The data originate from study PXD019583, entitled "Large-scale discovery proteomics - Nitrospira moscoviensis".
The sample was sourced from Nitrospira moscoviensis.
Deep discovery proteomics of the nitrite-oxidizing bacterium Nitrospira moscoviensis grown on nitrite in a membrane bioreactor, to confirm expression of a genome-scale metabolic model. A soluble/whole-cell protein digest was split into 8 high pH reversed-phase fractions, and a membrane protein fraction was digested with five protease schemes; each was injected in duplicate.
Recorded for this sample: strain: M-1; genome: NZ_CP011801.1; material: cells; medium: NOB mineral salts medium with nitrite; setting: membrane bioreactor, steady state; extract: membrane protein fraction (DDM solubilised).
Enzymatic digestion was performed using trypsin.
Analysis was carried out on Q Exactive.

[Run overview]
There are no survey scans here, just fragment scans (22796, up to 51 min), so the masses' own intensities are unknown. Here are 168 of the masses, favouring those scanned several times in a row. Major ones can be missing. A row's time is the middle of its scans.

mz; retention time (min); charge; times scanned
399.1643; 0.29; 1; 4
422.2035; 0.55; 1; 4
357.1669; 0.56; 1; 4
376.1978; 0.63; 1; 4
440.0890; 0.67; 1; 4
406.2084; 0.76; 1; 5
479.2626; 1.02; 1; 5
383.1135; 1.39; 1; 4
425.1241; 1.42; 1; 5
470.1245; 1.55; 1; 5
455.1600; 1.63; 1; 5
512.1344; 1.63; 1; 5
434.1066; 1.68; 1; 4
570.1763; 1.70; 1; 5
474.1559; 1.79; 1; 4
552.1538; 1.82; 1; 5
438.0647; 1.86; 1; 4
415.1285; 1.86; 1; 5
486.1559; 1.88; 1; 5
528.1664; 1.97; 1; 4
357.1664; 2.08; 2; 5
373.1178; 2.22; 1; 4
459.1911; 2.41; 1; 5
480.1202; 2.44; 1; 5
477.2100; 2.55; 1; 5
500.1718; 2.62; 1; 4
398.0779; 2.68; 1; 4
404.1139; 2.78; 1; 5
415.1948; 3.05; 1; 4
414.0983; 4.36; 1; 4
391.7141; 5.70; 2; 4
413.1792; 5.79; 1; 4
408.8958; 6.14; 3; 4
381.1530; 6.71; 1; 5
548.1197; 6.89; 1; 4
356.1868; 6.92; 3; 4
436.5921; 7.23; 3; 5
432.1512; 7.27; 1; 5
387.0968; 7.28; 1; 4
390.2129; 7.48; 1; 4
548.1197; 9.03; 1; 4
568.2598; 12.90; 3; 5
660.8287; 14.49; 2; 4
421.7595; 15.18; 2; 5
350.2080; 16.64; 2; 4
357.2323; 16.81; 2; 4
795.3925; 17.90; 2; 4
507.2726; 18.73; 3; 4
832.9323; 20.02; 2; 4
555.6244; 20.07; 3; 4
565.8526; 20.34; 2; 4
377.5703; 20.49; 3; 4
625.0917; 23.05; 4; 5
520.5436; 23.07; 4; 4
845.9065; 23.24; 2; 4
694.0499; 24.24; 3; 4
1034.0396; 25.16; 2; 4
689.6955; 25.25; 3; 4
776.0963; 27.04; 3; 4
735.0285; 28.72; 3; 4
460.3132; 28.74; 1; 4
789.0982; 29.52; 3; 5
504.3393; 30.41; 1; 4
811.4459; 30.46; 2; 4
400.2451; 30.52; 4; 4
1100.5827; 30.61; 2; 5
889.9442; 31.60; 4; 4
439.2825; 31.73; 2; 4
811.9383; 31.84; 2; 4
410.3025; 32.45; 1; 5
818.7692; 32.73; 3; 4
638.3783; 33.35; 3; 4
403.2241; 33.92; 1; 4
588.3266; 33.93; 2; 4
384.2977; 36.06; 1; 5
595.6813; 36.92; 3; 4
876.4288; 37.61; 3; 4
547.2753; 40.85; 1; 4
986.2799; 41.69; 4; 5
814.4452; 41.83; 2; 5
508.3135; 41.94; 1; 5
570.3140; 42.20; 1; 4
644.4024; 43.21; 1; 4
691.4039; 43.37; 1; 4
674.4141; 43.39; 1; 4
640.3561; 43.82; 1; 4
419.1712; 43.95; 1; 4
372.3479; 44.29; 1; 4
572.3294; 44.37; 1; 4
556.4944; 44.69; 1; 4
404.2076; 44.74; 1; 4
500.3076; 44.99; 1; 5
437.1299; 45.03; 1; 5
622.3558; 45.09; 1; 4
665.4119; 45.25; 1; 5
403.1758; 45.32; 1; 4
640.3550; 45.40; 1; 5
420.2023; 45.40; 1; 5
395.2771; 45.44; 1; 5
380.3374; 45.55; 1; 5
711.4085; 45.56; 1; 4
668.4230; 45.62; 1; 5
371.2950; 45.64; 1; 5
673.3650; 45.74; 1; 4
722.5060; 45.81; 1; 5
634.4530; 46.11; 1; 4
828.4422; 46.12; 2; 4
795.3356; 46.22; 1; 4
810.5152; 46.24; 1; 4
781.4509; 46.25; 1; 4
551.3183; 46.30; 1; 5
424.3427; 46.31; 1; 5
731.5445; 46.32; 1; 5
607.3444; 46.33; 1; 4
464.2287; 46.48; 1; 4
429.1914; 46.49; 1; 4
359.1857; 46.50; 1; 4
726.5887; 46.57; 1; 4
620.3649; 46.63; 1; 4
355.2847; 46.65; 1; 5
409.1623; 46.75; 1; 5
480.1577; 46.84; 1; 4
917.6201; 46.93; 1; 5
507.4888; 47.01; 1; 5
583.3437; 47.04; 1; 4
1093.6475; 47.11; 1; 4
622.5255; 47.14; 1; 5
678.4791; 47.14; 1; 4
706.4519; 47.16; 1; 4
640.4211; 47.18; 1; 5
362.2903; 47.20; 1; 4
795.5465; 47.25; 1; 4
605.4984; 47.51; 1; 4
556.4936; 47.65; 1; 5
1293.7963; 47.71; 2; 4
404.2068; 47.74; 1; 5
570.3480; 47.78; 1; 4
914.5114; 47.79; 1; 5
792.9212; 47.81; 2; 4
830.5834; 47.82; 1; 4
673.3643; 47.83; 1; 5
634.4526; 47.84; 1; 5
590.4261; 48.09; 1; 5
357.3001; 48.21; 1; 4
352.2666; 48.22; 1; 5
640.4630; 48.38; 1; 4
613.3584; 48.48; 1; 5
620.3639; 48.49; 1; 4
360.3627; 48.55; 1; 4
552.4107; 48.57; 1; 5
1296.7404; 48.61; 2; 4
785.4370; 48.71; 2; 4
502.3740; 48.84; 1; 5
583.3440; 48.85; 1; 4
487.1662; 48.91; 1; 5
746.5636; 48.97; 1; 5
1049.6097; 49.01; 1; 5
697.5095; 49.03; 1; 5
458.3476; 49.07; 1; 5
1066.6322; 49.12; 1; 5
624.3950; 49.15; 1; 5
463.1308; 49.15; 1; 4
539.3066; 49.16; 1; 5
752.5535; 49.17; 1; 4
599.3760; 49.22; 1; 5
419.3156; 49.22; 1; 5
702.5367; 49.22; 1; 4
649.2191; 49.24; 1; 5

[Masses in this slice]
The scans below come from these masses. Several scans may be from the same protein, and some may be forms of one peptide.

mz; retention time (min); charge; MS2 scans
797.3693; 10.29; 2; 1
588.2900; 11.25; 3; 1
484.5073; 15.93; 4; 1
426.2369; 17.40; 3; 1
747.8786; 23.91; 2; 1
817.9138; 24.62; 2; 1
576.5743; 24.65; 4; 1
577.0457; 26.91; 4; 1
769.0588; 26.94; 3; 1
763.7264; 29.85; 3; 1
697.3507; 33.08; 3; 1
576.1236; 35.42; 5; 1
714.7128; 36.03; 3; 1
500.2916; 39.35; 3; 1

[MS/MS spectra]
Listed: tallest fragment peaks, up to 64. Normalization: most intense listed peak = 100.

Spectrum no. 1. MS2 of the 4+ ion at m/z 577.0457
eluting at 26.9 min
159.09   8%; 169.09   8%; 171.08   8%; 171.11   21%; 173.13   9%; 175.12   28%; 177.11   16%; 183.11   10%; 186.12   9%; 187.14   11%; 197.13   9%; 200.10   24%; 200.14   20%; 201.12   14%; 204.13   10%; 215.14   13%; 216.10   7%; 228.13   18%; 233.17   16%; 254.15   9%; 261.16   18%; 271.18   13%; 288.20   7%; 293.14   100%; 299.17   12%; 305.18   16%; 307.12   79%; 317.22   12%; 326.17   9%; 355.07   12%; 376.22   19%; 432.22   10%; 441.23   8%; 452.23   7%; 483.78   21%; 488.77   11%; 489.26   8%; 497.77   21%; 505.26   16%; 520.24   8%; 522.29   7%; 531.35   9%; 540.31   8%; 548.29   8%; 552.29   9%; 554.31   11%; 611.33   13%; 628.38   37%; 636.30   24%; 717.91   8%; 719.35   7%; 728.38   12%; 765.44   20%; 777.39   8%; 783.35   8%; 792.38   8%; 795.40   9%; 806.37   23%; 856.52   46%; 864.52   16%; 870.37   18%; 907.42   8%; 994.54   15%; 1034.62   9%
Candidates, best first: {"AKGASHVETLINLTSM(+15.99)MEASAK": "good, 95%"}
Source protein: Lipoprotein (NITMOv2_4118, A0A0K2GHS3)
Fragment ions: 183.11 (b2-17) | 200.14 (b2) | 201.12 (y2-17) | 216.10 (internal GAS) | 305.18 (y3) | 376.22 (y4) | 432.22 (b9-18(2+)) | 441.23 (b9(2+)) | 488.77 (b10-18(2+)) | 489.26 (b10-17(2+)) | 497.77 (b10(2+)) | 505.26 (y5) | 552.29 (b6) | 554.31 (b11(2+)) | 611.33 (b12(2+)) | 636.30 (y6) | 719.35 (y7-64) | 783.35 (y7) | 806.37 (y8-64) | 870.37 (y8) | 907.42 (y9-64) | 994.54 (b10)

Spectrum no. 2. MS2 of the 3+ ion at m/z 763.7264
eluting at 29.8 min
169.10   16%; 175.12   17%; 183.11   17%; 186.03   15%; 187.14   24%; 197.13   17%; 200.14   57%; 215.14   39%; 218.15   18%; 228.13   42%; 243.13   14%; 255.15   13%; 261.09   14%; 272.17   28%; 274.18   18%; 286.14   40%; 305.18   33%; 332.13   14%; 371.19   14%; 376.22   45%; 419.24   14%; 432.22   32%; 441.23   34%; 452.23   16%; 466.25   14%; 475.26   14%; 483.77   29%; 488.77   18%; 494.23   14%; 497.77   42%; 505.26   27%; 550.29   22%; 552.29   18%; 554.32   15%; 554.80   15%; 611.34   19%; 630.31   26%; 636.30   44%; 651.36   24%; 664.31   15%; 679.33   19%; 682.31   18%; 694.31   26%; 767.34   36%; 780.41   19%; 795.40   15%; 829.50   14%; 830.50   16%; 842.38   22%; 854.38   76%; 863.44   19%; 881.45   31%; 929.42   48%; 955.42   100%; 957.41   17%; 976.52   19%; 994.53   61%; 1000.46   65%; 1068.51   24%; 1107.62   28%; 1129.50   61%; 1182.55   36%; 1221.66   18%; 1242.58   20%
Against scan 1, this peptide measures about 16.00 Da lighter. Recurring here: scan 1's b10, b10(2+), b11(2+), b12(2+), y3, y4, y5 and y6. Moved by the same mass: scan 1's y7 to 767.34, y8 to 854.38.
Candidates, best first: {"AKGASHVETLINLTSMMEASAK": "firm, 99%"}
Source protein: Lipoprotein (NITMOv2_4118, A0A0K2GHS3)
Fragment ions: 183.11 (b2-17) | 187.14 (internal TL-28) | 197.13 (internal TL-18) | 200.14 (b2) | 215.14 (internal TL) | 218.15 (y2) | 228.13 (internal IN) | 261.09 (internal ME) | 305.18 (y3) | 332.13 (internal MEA) | 376.22 (y4) | 432.22 (b9-18(2+)) | 441.23 (b9(2+)) | 488.77 (b10-18(2+)) | 497.77 (b10(2+)) | 505.26 (y5) | 552.29 (b6) | 554.32 (b11(2+)) | 611.34 (b12(2+)) | 636.30 (y6) | 651.36 (b7) | 767.34 (y7) | 780.41 (b8) | 854.38 (y8) | 863.44 (b9-18) | 881.45 (b9) | 955.42 (y9) | 976.52 (b10-18) | 994.53 (b10) | 1068.51 (y10) | 1107.62 (b11) | 1182.55 (y11) | 1221.66 (b12)
Likely interfering peptide: GVELEASYEMFPR, 2+, precursor 764.36. Ions: 175.12 (y1) | 272.17 (y2) | 286.14 (b3) | 419.24 (y3) | 550.29 (y4) | 679.33 (y5) | 842.38 (y6) | 929.42 (y7) | 1000.46 (y8) | 1129.50 (y9) | 1242.58 (y10)

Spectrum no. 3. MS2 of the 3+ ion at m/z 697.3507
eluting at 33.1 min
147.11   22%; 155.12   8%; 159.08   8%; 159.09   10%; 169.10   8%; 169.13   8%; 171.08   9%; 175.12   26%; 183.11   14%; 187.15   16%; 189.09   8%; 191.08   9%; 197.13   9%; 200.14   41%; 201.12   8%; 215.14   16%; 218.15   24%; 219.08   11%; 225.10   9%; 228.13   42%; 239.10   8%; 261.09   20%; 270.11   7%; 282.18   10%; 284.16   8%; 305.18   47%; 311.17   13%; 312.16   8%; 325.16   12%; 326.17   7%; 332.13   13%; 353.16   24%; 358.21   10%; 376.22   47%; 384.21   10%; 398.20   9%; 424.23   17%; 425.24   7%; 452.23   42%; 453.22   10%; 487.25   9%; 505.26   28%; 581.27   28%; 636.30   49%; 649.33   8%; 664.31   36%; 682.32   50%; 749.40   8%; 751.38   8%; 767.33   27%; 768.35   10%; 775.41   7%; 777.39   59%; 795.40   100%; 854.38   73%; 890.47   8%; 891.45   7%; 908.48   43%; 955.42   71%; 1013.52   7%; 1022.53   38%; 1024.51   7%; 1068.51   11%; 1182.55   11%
Against scan 2, the neutral mass is about 199.13 Da lighter. The peaks in common include that scan's y3, y4, y5, y6, y8, y9, y10 and y11. Moved by the same mass: scan 2's b6 to 353.16 (b4 here), b7 to 452.23 (b5 here), b8 to 581.27 (b6 here), b9 to 682.32 (b7 here), b10 to 795.40 (b8 here).
Candidates, best first: {"GASHVETLINLTSMMEASAK": "firm, 99%"}
Source protein: Lipoprotein (NITMOv2_4118, A0A0K2GHS3)
Fragment ions: 147.11 (y1) | 159.08 (internal AS) | 171.08 (internal TS-18) | 187.15 (internal TL-28) | 189.09 (internal TS) | 191.08 (internal SM-28) | 197.13 (internal TL-18) | 200.14 (y2-18) | 201.12 (y2-17) | 215.14 (internal TL) | 218.15 (y2) | 219.08 (internal SM) | 225.10 (internal SH) | 228.13 (internal IN) | 261.09 (internal ME) | 305.18 (y3) | 325.16 (a4) | 332.13 (internal MEA) | 353.16 (b4) | 358.21 (y4-18) | 376.22 (y4) | 398.20 (b8(2+)) | 424.23 (a5) | 452.23 (b5) | 487.25 (y5-18) | 505.26 (y5) | 581.27 (b6) | 636.30 (y6) | 664.31 (b7-18) | 682.32 (b7) | 777.39 (b8-18) | 795.40 (b8) | 854.38 (y8) | 890.47 (b9-18) | 908.48 (b9) | 955.42 (y9) | 1022.53 (b10) | 1068.51 (y10) | 1182.55 (y11)

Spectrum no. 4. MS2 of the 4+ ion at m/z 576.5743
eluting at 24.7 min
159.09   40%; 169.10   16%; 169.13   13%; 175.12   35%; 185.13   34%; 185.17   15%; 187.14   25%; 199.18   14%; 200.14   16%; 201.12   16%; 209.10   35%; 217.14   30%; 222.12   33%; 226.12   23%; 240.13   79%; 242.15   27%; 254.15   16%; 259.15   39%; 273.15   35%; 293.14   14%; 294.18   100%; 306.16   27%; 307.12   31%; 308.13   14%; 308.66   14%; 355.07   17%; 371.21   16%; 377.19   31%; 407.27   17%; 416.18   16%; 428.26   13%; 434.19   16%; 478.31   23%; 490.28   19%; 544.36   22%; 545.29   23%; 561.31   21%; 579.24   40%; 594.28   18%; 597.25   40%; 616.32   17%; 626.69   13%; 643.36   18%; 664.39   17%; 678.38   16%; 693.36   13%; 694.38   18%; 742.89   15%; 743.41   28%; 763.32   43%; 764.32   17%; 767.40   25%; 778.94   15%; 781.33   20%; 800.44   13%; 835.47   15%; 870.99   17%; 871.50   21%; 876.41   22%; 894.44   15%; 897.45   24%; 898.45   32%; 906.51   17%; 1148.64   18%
Candidates, best first: {"EKPAHALAVTHNKELWAIFK": "firm, 99%"}
Source protein: Lipoprotein (NITMOv2_4118, A0A0K2GHS3)
Fragment ions: 159.09 (imm(W)) | 169.10 (b3-18(2+)) | 240.13 (b2-18) | 273.15 (b5-18(2+)) | 294.18 (y2) | 306.16 (internal PAH) | 308.66 (b6-18(2+)) | 371.21 (internal LWA) | 377.19 (internal PAHA) | 407.27 (y3) | 478.31 (y4) | 490.28 (internal PAHAL) | 545.29 (b5-18) | 561.31 (internal PAHALA) | 616.32 (b6-18) | 626.69 (y16(3+)) | 643.36 (y10(2+)) | 664.39 (y5) | 743.41 (y12(2+)) | 778.94 (y13(2+)) | 800.44 (b8-18) | 835.47 (y14(2+)) | 870.99 (y15(2+)) | 871.50 (y15(2+) 13C) | 906.51 (y7) | 1148.64 (y9)

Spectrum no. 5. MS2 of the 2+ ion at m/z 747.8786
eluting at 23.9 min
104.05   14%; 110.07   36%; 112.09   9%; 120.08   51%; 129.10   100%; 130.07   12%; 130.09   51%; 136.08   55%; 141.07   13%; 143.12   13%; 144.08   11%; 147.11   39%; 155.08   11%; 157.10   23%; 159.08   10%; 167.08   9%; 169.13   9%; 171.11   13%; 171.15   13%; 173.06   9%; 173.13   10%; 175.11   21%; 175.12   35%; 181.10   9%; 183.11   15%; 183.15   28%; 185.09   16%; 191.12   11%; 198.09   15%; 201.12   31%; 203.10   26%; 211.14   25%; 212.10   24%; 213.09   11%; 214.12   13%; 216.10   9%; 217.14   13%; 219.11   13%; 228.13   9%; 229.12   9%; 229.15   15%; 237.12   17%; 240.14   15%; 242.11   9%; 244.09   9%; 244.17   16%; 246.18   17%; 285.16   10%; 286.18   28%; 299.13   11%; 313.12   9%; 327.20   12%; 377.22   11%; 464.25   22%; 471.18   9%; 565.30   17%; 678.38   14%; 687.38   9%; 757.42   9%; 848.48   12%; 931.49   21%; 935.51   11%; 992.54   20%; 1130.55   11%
Candidates, best first: {"TTGDQGSGILTSMVK": "firm, 99%"}
Source protein: Molybdopterin molybdenumtransferase (moeA, A0A0K2GGH8)
Fragment ions: 104.05 (imm(M)) | 129.10 (y1-18) | 130.09 (y1-17) | 147.11 (y1) | 175.11 (a2) | 185.09 (b2-18) | 203.10 (b2) | 229.15 (y2-17) | 242.11 (b3-18) | 246.18 (y2) | 377.22 (y3) | 464.25 (y4) | 565.30 (y5) | 678.38 (y6) | 848.48 (y8) | 935.51 (y9) | 992.54 (y10)

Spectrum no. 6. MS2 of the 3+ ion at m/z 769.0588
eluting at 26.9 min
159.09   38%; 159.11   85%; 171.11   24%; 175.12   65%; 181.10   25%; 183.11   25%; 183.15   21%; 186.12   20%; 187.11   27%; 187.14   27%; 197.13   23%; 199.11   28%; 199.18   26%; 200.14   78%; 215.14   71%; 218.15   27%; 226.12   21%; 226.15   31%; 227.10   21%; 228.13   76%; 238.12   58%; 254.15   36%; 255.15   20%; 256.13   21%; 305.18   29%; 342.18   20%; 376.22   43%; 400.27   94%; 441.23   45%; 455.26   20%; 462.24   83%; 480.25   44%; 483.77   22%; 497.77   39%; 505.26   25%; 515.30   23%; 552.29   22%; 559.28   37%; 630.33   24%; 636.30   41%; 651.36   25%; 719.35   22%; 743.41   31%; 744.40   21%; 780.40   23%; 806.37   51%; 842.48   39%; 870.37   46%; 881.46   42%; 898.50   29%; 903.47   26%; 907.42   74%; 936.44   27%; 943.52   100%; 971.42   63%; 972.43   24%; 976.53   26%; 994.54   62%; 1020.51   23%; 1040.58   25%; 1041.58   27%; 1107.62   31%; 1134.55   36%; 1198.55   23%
The same neutral mass as scan 1, at another charge and at about the same time. Recurring here: scan 1's b9(2+), b10, b10(2+), y3, y4, y5, y6 and y8.
Candidates, best first: {"AKGASHVETLINLTSM(+15.99)MEASAK": "good, 90%", "AKGASHVETLINLTSMM(+15.99)EASAK": "speculative, 10%"}
The fragments leave the site open.
Source protein: Lipoprotein (NITMOv2_4118, A0A0K2GHS3)
Fragment ions (best match): 183.11 (b2-17) | 200.14 (b2) | 218.15 (y2) | 305.18 (y3) | 376.22 (y4) | 441.23 (b9(2+)) | 497.77 (b10(2+)) | 505.26 (y5) | 552.29 (b6) | 636.30 (y6) | 651.36 (b7) | 780.40 (b8) | 806.37 (y8-64) | 870.37 (y8) | 881.46 (b9) | 907.42 (y9-64) | 971.42 (y9) | 976.53 (b10-18) | 994.54 (b10) | 1020.51 (y10-64) | 1107.62 (b11) | 1134.55 (y11-64) | 1198.55 (y11)

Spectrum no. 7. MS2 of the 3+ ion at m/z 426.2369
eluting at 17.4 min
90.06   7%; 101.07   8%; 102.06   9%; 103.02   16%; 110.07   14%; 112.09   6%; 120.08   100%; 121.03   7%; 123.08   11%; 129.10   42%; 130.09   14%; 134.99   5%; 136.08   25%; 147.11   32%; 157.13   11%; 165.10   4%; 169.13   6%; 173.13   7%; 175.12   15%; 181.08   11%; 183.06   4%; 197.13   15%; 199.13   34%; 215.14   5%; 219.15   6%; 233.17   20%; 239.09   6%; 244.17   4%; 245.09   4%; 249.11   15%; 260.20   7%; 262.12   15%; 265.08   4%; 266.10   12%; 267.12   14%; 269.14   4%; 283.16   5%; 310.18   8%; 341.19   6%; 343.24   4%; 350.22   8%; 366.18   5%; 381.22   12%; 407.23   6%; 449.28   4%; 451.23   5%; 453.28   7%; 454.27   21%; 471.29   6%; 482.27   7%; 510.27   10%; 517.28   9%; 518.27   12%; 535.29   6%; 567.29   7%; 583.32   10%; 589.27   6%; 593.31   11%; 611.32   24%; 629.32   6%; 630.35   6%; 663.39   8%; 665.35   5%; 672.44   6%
Candidates, best first: {"ELRETLQM(+15.99)LK": "firm, 99%"}
Source protein: Lipoprotein (NITMOv2_4118, A0A0K2GHS3)
Fragment ions: 101.07 (imm(Q)) | 102.06 (a1) | 112.09 (imm(R-17)) | 129.10 (y1-18) | 130.09 (y1-17) | 147.11 (y1) | 215.14 (a2) | 260.20 (y2) | 343.24 (y3-64) | 381.22 (b3-18) | 407.23 (y3) | 471.29 (y4-64) | 510.27 (b4-18) | 517.28 (y4-18) | 518.27 (y4-17) | 535.29 (y4) | 611.32 (b5-18) | 629.32 (b5)

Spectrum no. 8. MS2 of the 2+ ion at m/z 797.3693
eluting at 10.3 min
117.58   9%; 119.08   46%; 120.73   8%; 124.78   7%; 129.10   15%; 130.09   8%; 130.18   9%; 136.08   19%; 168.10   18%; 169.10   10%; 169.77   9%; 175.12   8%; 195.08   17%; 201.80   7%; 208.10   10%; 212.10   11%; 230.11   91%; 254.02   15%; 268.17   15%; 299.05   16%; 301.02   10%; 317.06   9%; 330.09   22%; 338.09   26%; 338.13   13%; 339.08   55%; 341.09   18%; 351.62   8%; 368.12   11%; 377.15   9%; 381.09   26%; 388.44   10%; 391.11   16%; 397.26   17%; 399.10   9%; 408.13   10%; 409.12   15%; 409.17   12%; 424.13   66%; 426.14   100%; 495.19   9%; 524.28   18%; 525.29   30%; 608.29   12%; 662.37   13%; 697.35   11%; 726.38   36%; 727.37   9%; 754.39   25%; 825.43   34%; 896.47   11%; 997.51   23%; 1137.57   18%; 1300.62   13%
Candidates, best first: {"TQYGM(+15.99)TAAGGQDHLK": "firm, 99%"}
Source protein: Serine-glyoxylate transaminase (sgaA, A0A0K2GGS4)
Fragment ions: 129.10 (y1-18) | 130.09 (y1-17) | 136.08 (imm(Y)) | 212.10 (b2-18) | 230.11 (b2) | 377.15 (internal GM(+15.99)TA) | 397.26 (y3) | 697.35 (y6) | 754.39 (y7) | 825.43 (y8) | 896.47 (y9) | 997.51 (y10) | 1137.57 (y12-64)

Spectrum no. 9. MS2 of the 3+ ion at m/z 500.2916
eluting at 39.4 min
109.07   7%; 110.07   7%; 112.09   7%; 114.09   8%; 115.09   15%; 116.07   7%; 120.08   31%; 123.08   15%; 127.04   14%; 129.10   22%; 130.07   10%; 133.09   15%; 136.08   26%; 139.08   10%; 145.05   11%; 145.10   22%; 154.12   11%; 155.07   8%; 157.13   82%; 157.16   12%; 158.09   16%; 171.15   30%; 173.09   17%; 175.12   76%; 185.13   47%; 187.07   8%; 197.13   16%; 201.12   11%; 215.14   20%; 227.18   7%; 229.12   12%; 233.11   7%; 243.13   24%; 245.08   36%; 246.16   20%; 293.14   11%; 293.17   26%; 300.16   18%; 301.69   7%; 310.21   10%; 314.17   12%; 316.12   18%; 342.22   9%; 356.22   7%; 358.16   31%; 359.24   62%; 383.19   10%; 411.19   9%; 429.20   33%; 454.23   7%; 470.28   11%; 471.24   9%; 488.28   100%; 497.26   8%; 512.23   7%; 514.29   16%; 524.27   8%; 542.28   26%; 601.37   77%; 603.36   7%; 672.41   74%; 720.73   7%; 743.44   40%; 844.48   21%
Candidates, best first: {"LADELLTAALELAR": "good, 90%"}
Source protein: Coenzyme A biosynthesis bifunctional protein CoaBC (coaBC, A0A0K2GCB7)
Fragment ions: 112.09 (imm(R-17)) | 145.10 (internal TA-28) | 157.13 (a2) | 158.09 (y1-17) | 173.09 (internal TA) | 175.12 (y1) | 185.13 (b2) | 187.07 (internal AD) | 197.13 (internal LT-18) | 215.14 (internal LT) | 227.18 (internal LL) | 243.13 (internal EL) | 245.08 (internal DE) | 246.16 (y2) | 300.16 (b3) | 314.17 (internal ALE) | 316.12 (internal ADE) | 342.22 (y3-17) | 356.22 (internal ELL) | 358.16 (internal DEL) | 359.24 (y3) | 411.19 (b4-18) | 429.20 (b4) | 470.28 (y4-18) | 471.24 (internal DELL) | 488.28 (y4) | 514.29 (a5) | 524.27 (b5-18) | 542.28 (b5) | 601.37 (y5) | 672.41 (y6) | 743.44 (y7)

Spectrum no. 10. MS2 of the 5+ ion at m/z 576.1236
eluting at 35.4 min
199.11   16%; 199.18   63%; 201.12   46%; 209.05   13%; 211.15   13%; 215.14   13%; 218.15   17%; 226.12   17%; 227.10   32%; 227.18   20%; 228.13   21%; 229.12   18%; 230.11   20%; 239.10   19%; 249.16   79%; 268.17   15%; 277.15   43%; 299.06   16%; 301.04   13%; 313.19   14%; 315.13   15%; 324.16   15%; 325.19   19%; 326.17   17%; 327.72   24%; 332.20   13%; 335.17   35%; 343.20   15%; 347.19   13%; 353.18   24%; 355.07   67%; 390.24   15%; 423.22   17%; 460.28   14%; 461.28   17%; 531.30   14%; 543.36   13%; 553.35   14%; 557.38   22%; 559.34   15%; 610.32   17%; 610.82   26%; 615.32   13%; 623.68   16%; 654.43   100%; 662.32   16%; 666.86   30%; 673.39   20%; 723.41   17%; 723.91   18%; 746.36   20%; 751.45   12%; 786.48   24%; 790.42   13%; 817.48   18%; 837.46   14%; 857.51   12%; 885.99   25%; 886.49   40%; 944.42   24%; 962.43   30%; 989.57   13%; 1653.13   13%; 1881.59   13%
Candidates, best first: {"YLLAPGPTPVPPEVLLAMARPMIHHR": "good, 90%"}
Source protein: Serine-glyoxylate transaminase (sgaA, A0A0K2GGS4)
Fragment ions: 249.16 (a2) | 277.15 (b2) | 390.24 (b3) | 461.28 (b4) | 610.32 (y10(2+)) | 666.86 (y11(2+)) | 723.41 (y12(2+)) | 723.91 (y12(2+) 13C) | 790.42 (y6) | 837.46 (y14(2+)) | 885.99 (y15(2+)) | 886.49 (y15(2+) 13C)

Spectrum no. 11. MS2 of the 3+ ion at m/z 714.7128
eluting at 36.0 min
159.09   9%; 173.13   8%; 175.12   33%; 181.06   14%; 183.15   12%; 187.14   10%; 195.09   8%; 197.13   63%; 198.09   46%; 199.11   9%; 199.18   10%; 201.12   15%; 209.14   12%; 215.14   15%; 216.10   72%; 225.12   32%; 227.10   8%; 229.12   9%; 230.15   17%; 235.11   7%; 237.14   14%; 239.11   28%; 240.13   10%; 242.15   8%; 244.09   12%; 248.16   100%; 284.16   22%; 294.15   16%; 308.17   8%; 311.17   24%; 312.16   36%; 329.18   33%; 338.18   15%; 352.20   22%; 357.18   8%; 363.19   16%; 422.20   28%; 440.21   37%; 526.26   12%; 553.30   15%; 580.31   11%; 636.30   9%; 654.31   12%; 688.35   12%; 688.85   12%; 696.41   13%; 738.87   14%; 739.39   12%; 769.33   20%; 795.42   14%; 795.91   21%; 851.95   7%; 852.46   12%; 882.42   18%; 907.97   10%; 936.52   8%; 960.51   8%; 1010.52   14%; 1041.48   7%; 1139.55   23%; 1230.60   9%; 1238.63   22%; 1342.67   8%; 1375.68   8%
Candidates, best first: {"(-17.03)-QLSQILTHVEKLDQYDTK": "firm, 99%"}
Source protein: Aspartyl/glutamyl-tRNA(Asn/Gln) amidotransferase subunit C (gatC, A0A0K2GFV1)
Fragment ions: 173.13 (internal LS-28) | 187.14 (internal LT-28) | 197.13 (a2) | 198.09 (internal SQ-18) | 201.12 (internal LS) | 209.14 (internal HV-28) | 215.14 (internal LT) | 216.10 (internal SQ) | 225.12 (b2) | 229.12 (internal VE) | 230.15 (y2-18) | 237.14 (internal HV) | 239.11 (internal TH) | 242.15 (internal QI) | 244.09 (internal DQ) | 248.16 (y2) | 284.16 (a3) | 294.15 (b3-18) | 311.17 (internal LSQ-18) | 312.16 (b3) | 329.18 (internal LSQ) | 338.18 (internal THV) | 352.20 (internal LTH) | 357.18 (internal LDQ) | 363.19 (y3) | 422.20 (b4-18) | 440.21 (b4) | 526.26 (y4) | 553.30 (b5) | 636.30 (y5-18) | 654.31 (y5) | 688.35 (y11(2+)) | 738.87 (y12(2+)) | 769.33 (y6) | 795.42 (y13(2+)) | 795.91 (y13(2+) 13C) | 851.95 (y14(2+)) | 852.46 (y14(2+) 13C) | 882.42 (y7) | 1010.52 (y8) | 1139.55 (y9) | 1238.63 (y10) | 1375.68 (y11)

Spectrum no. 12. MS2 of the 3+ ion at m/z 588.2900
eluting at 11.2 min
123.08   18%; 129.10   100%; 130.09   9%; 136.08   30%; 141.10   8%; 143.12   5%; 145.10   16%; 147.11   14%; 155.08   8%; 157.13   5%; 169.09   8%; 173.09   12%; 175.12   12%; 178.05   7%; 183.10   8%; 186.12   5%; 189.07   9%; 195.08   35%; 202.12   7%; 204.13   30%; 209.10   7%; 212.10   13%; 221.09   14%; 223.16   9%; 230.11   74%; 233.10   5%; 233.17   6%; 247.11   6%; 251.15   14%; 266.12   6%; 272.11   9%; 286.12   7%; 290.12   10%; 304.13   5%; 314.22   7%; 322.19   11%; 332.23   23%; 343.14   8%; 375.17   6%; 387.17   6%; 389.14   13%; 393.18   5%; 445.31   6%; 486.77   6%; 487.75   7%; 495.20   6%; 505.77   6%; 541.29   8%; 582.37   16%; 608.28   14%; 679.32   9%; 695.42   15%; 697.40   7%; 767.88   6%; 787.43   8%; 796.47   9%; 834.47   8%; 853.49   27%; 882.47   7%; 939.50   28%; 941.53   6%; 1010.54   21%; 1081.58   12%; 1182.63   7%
Candidates, best first: {"TQYGMTAAGGQDHLKGK": "firm, 99%"}
Source protein: Serine-glyoxylate transaminase (sgaA, A0A0K2GGS4)
Fragment ions: 129.10 (y1-18) | 130.09 (y1-17) | 136.08 (imm(Y)) | 147.11 (y1) | 186.12 (y2-18) | 202.12 (a2) | 204.13 (y2) | 212.10 (b2-18) | 230.11 (b2) | 272.11 (internal GMT-18) | 286.12 (internal MTA-18) | 290.12 (internal GMT) | 304.13 (internal MTA) | 314.22 (y3-18) | 332.23 (y3) | 375.17 (b3-18) | 393.18 (b3) | 445.31 (y4) | 505.77 (y10(2+)) | 541.29 (y11(2+)) | 582.37 (y5) | 697.40 (y6) | 882.47 (y8) | 939.50 (y9) | 1010.54 (y10) | 1081.58 (y11) | 1182.63 (y12)

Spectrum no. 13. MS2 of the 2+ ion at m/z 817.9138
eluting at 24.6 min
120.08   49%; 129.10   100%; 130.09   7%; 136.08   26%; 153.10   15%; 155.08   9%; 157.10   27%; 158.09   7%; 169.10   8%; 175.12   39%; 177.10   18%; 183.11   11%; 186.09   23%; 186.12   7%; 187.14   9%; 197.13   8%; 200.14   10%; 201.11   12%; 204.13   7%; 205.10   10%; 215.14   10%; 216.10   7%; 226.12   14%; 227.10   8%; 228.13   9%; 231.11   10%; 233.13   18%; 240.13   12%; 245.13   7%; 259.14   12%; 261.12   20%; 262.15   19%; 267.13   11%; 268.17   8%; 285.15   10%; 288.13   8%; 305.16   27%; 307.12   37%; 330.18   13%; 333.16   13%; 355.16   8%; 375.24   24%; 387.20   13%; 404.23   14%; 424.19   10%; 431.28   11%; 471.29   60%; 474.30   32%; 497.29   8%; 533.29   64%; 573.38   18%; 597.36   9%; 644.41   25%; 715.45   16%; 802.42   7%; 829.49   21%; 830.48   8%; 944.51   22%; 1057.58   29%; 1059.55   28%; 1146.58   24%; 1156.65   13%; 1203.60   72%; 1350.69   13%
Candidates, best first: {"VGAGFGSDDNAAVVLSR": "firm, 99%"}
Source protein: Coenzyme A biosynthesis bifunctional protein CoaBC (coaBC, A0A0K2GCB7)
Fragment ions: 120.08 (imm(F)) | 129.10 (a2) | 157.10 (b2) | 158.09 (y1-17) | 175.12 (y1) | 177.10 (internal GF-28) | 186.09 (internal NA) | 200.14 (a3) | 205.10 (internal GF) | 228.13 (b3) | 245.13 (y2-17) | 262.15 (y2) | 285.15 (b4) | 333.16 (internal GAGF) | 375.24 (y3) | 474.30 (y4) | 573.38 (y5) | 644.41 (y6) | 715.45 (y7) | 829.49 (y8) | 944.51 (y9) | 1059.55 (y10) | 1146.58 (y11) | 1203.60 (y12) | 1350.69 (y13)

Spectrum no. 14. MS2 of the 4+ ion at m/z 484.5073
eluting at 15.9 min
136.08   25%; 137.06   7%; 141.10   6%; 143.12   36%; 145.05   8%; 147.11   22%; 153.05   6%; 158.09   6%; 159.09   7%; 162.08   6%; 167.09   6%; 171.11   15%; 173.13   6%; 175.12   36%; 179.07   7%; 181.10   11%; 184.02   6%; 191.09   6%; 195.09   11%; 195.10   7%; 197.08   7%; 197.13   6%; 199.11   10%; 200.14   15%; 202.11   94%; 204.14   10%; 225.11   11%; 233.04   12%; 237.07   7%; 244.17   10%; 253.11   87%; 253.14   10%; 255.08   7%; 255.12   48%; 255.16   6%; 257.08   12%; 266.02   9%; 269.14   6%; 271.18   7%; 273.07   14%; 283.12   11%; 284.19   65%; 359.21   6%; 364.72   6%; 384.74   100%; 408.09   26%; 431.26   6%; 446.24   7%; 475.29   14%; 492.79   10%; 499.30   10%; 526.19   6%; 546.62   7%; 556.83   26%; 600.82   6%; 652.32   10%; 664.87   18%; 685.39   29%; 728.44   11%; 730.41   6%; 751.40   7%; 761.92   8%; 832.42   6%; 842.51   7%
Candidates, best first: none found

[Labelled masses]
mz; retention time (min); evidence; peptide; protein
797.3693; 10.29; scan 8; TQYGM(+15.99)TAAGGQDHLK; sgaA
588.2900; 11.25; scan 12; TQYGMTAAGGQDHLKGK; sgaA
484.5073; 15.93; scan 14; unassigned; -
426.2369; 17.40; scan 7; ELRETLQM(+15.99)LK; Lipoprotein (A0A0K2GHS3)
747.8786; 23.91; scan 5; TTGDQGSGILTSMVK; moeA
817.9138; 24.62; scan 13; VGAGFGSDDNAAVVLSR; coaBC
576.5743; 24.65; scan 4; EKPAHALAVTHNKELWAIFK; Lipoprotein (A0A0K2GHS3)
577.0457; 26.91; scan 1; AKGASHVETLINLTSM(+15.99)MEASAK; Lipoprotein (A0A0K2GHS3)
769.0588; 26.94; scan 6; AKGASHVETLINLTSM(+15.99)MEASAK (site uncertain); Lipoprotein (A0A0K2GHS3)
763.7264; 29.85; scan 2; AKGASHVETLINLTSMMEASAK; Lipoprotein (A0A0K2GHS3)
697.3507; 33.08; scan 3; GASHVETLINLTSMMEASAK; Lipoprotein (A0A0K2GHS3)
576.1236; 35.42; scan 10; YLLAPGPTPVPPEVLLAMARPMIHHR; sgaA
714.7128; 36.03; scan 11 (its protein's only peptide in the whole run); (-17.03)-QLSQILTHVEKLDQYDTK; gatC (rests on one peptide)
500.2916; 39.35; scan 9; LADELLTAALELAR; coaBC

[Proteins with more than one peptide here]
- Scans 1, 2, 3, 4, 6 and 7: 4 peptides of Lipoprotein (NITMOv2_4118, A0A0K2GHS3). These scans cover residues 35-56, 91-110 and 135-144 of its 144 residues.
- Scans 8, 10 and 12: 3 peptides of Serine-glyoxylate transaminase (sgaA, A0A0K2GGS4). These scans cover residues 5-30 and 315-331 of its 380 residues.
- Scans 9 and 13: 2 peptides of Coenzyme A biosynthesis bifunctional protein CoaBC (coaBC, A0A0K2GCB7). These scans cover residues 361-377 and 392-405 of its 417 residues.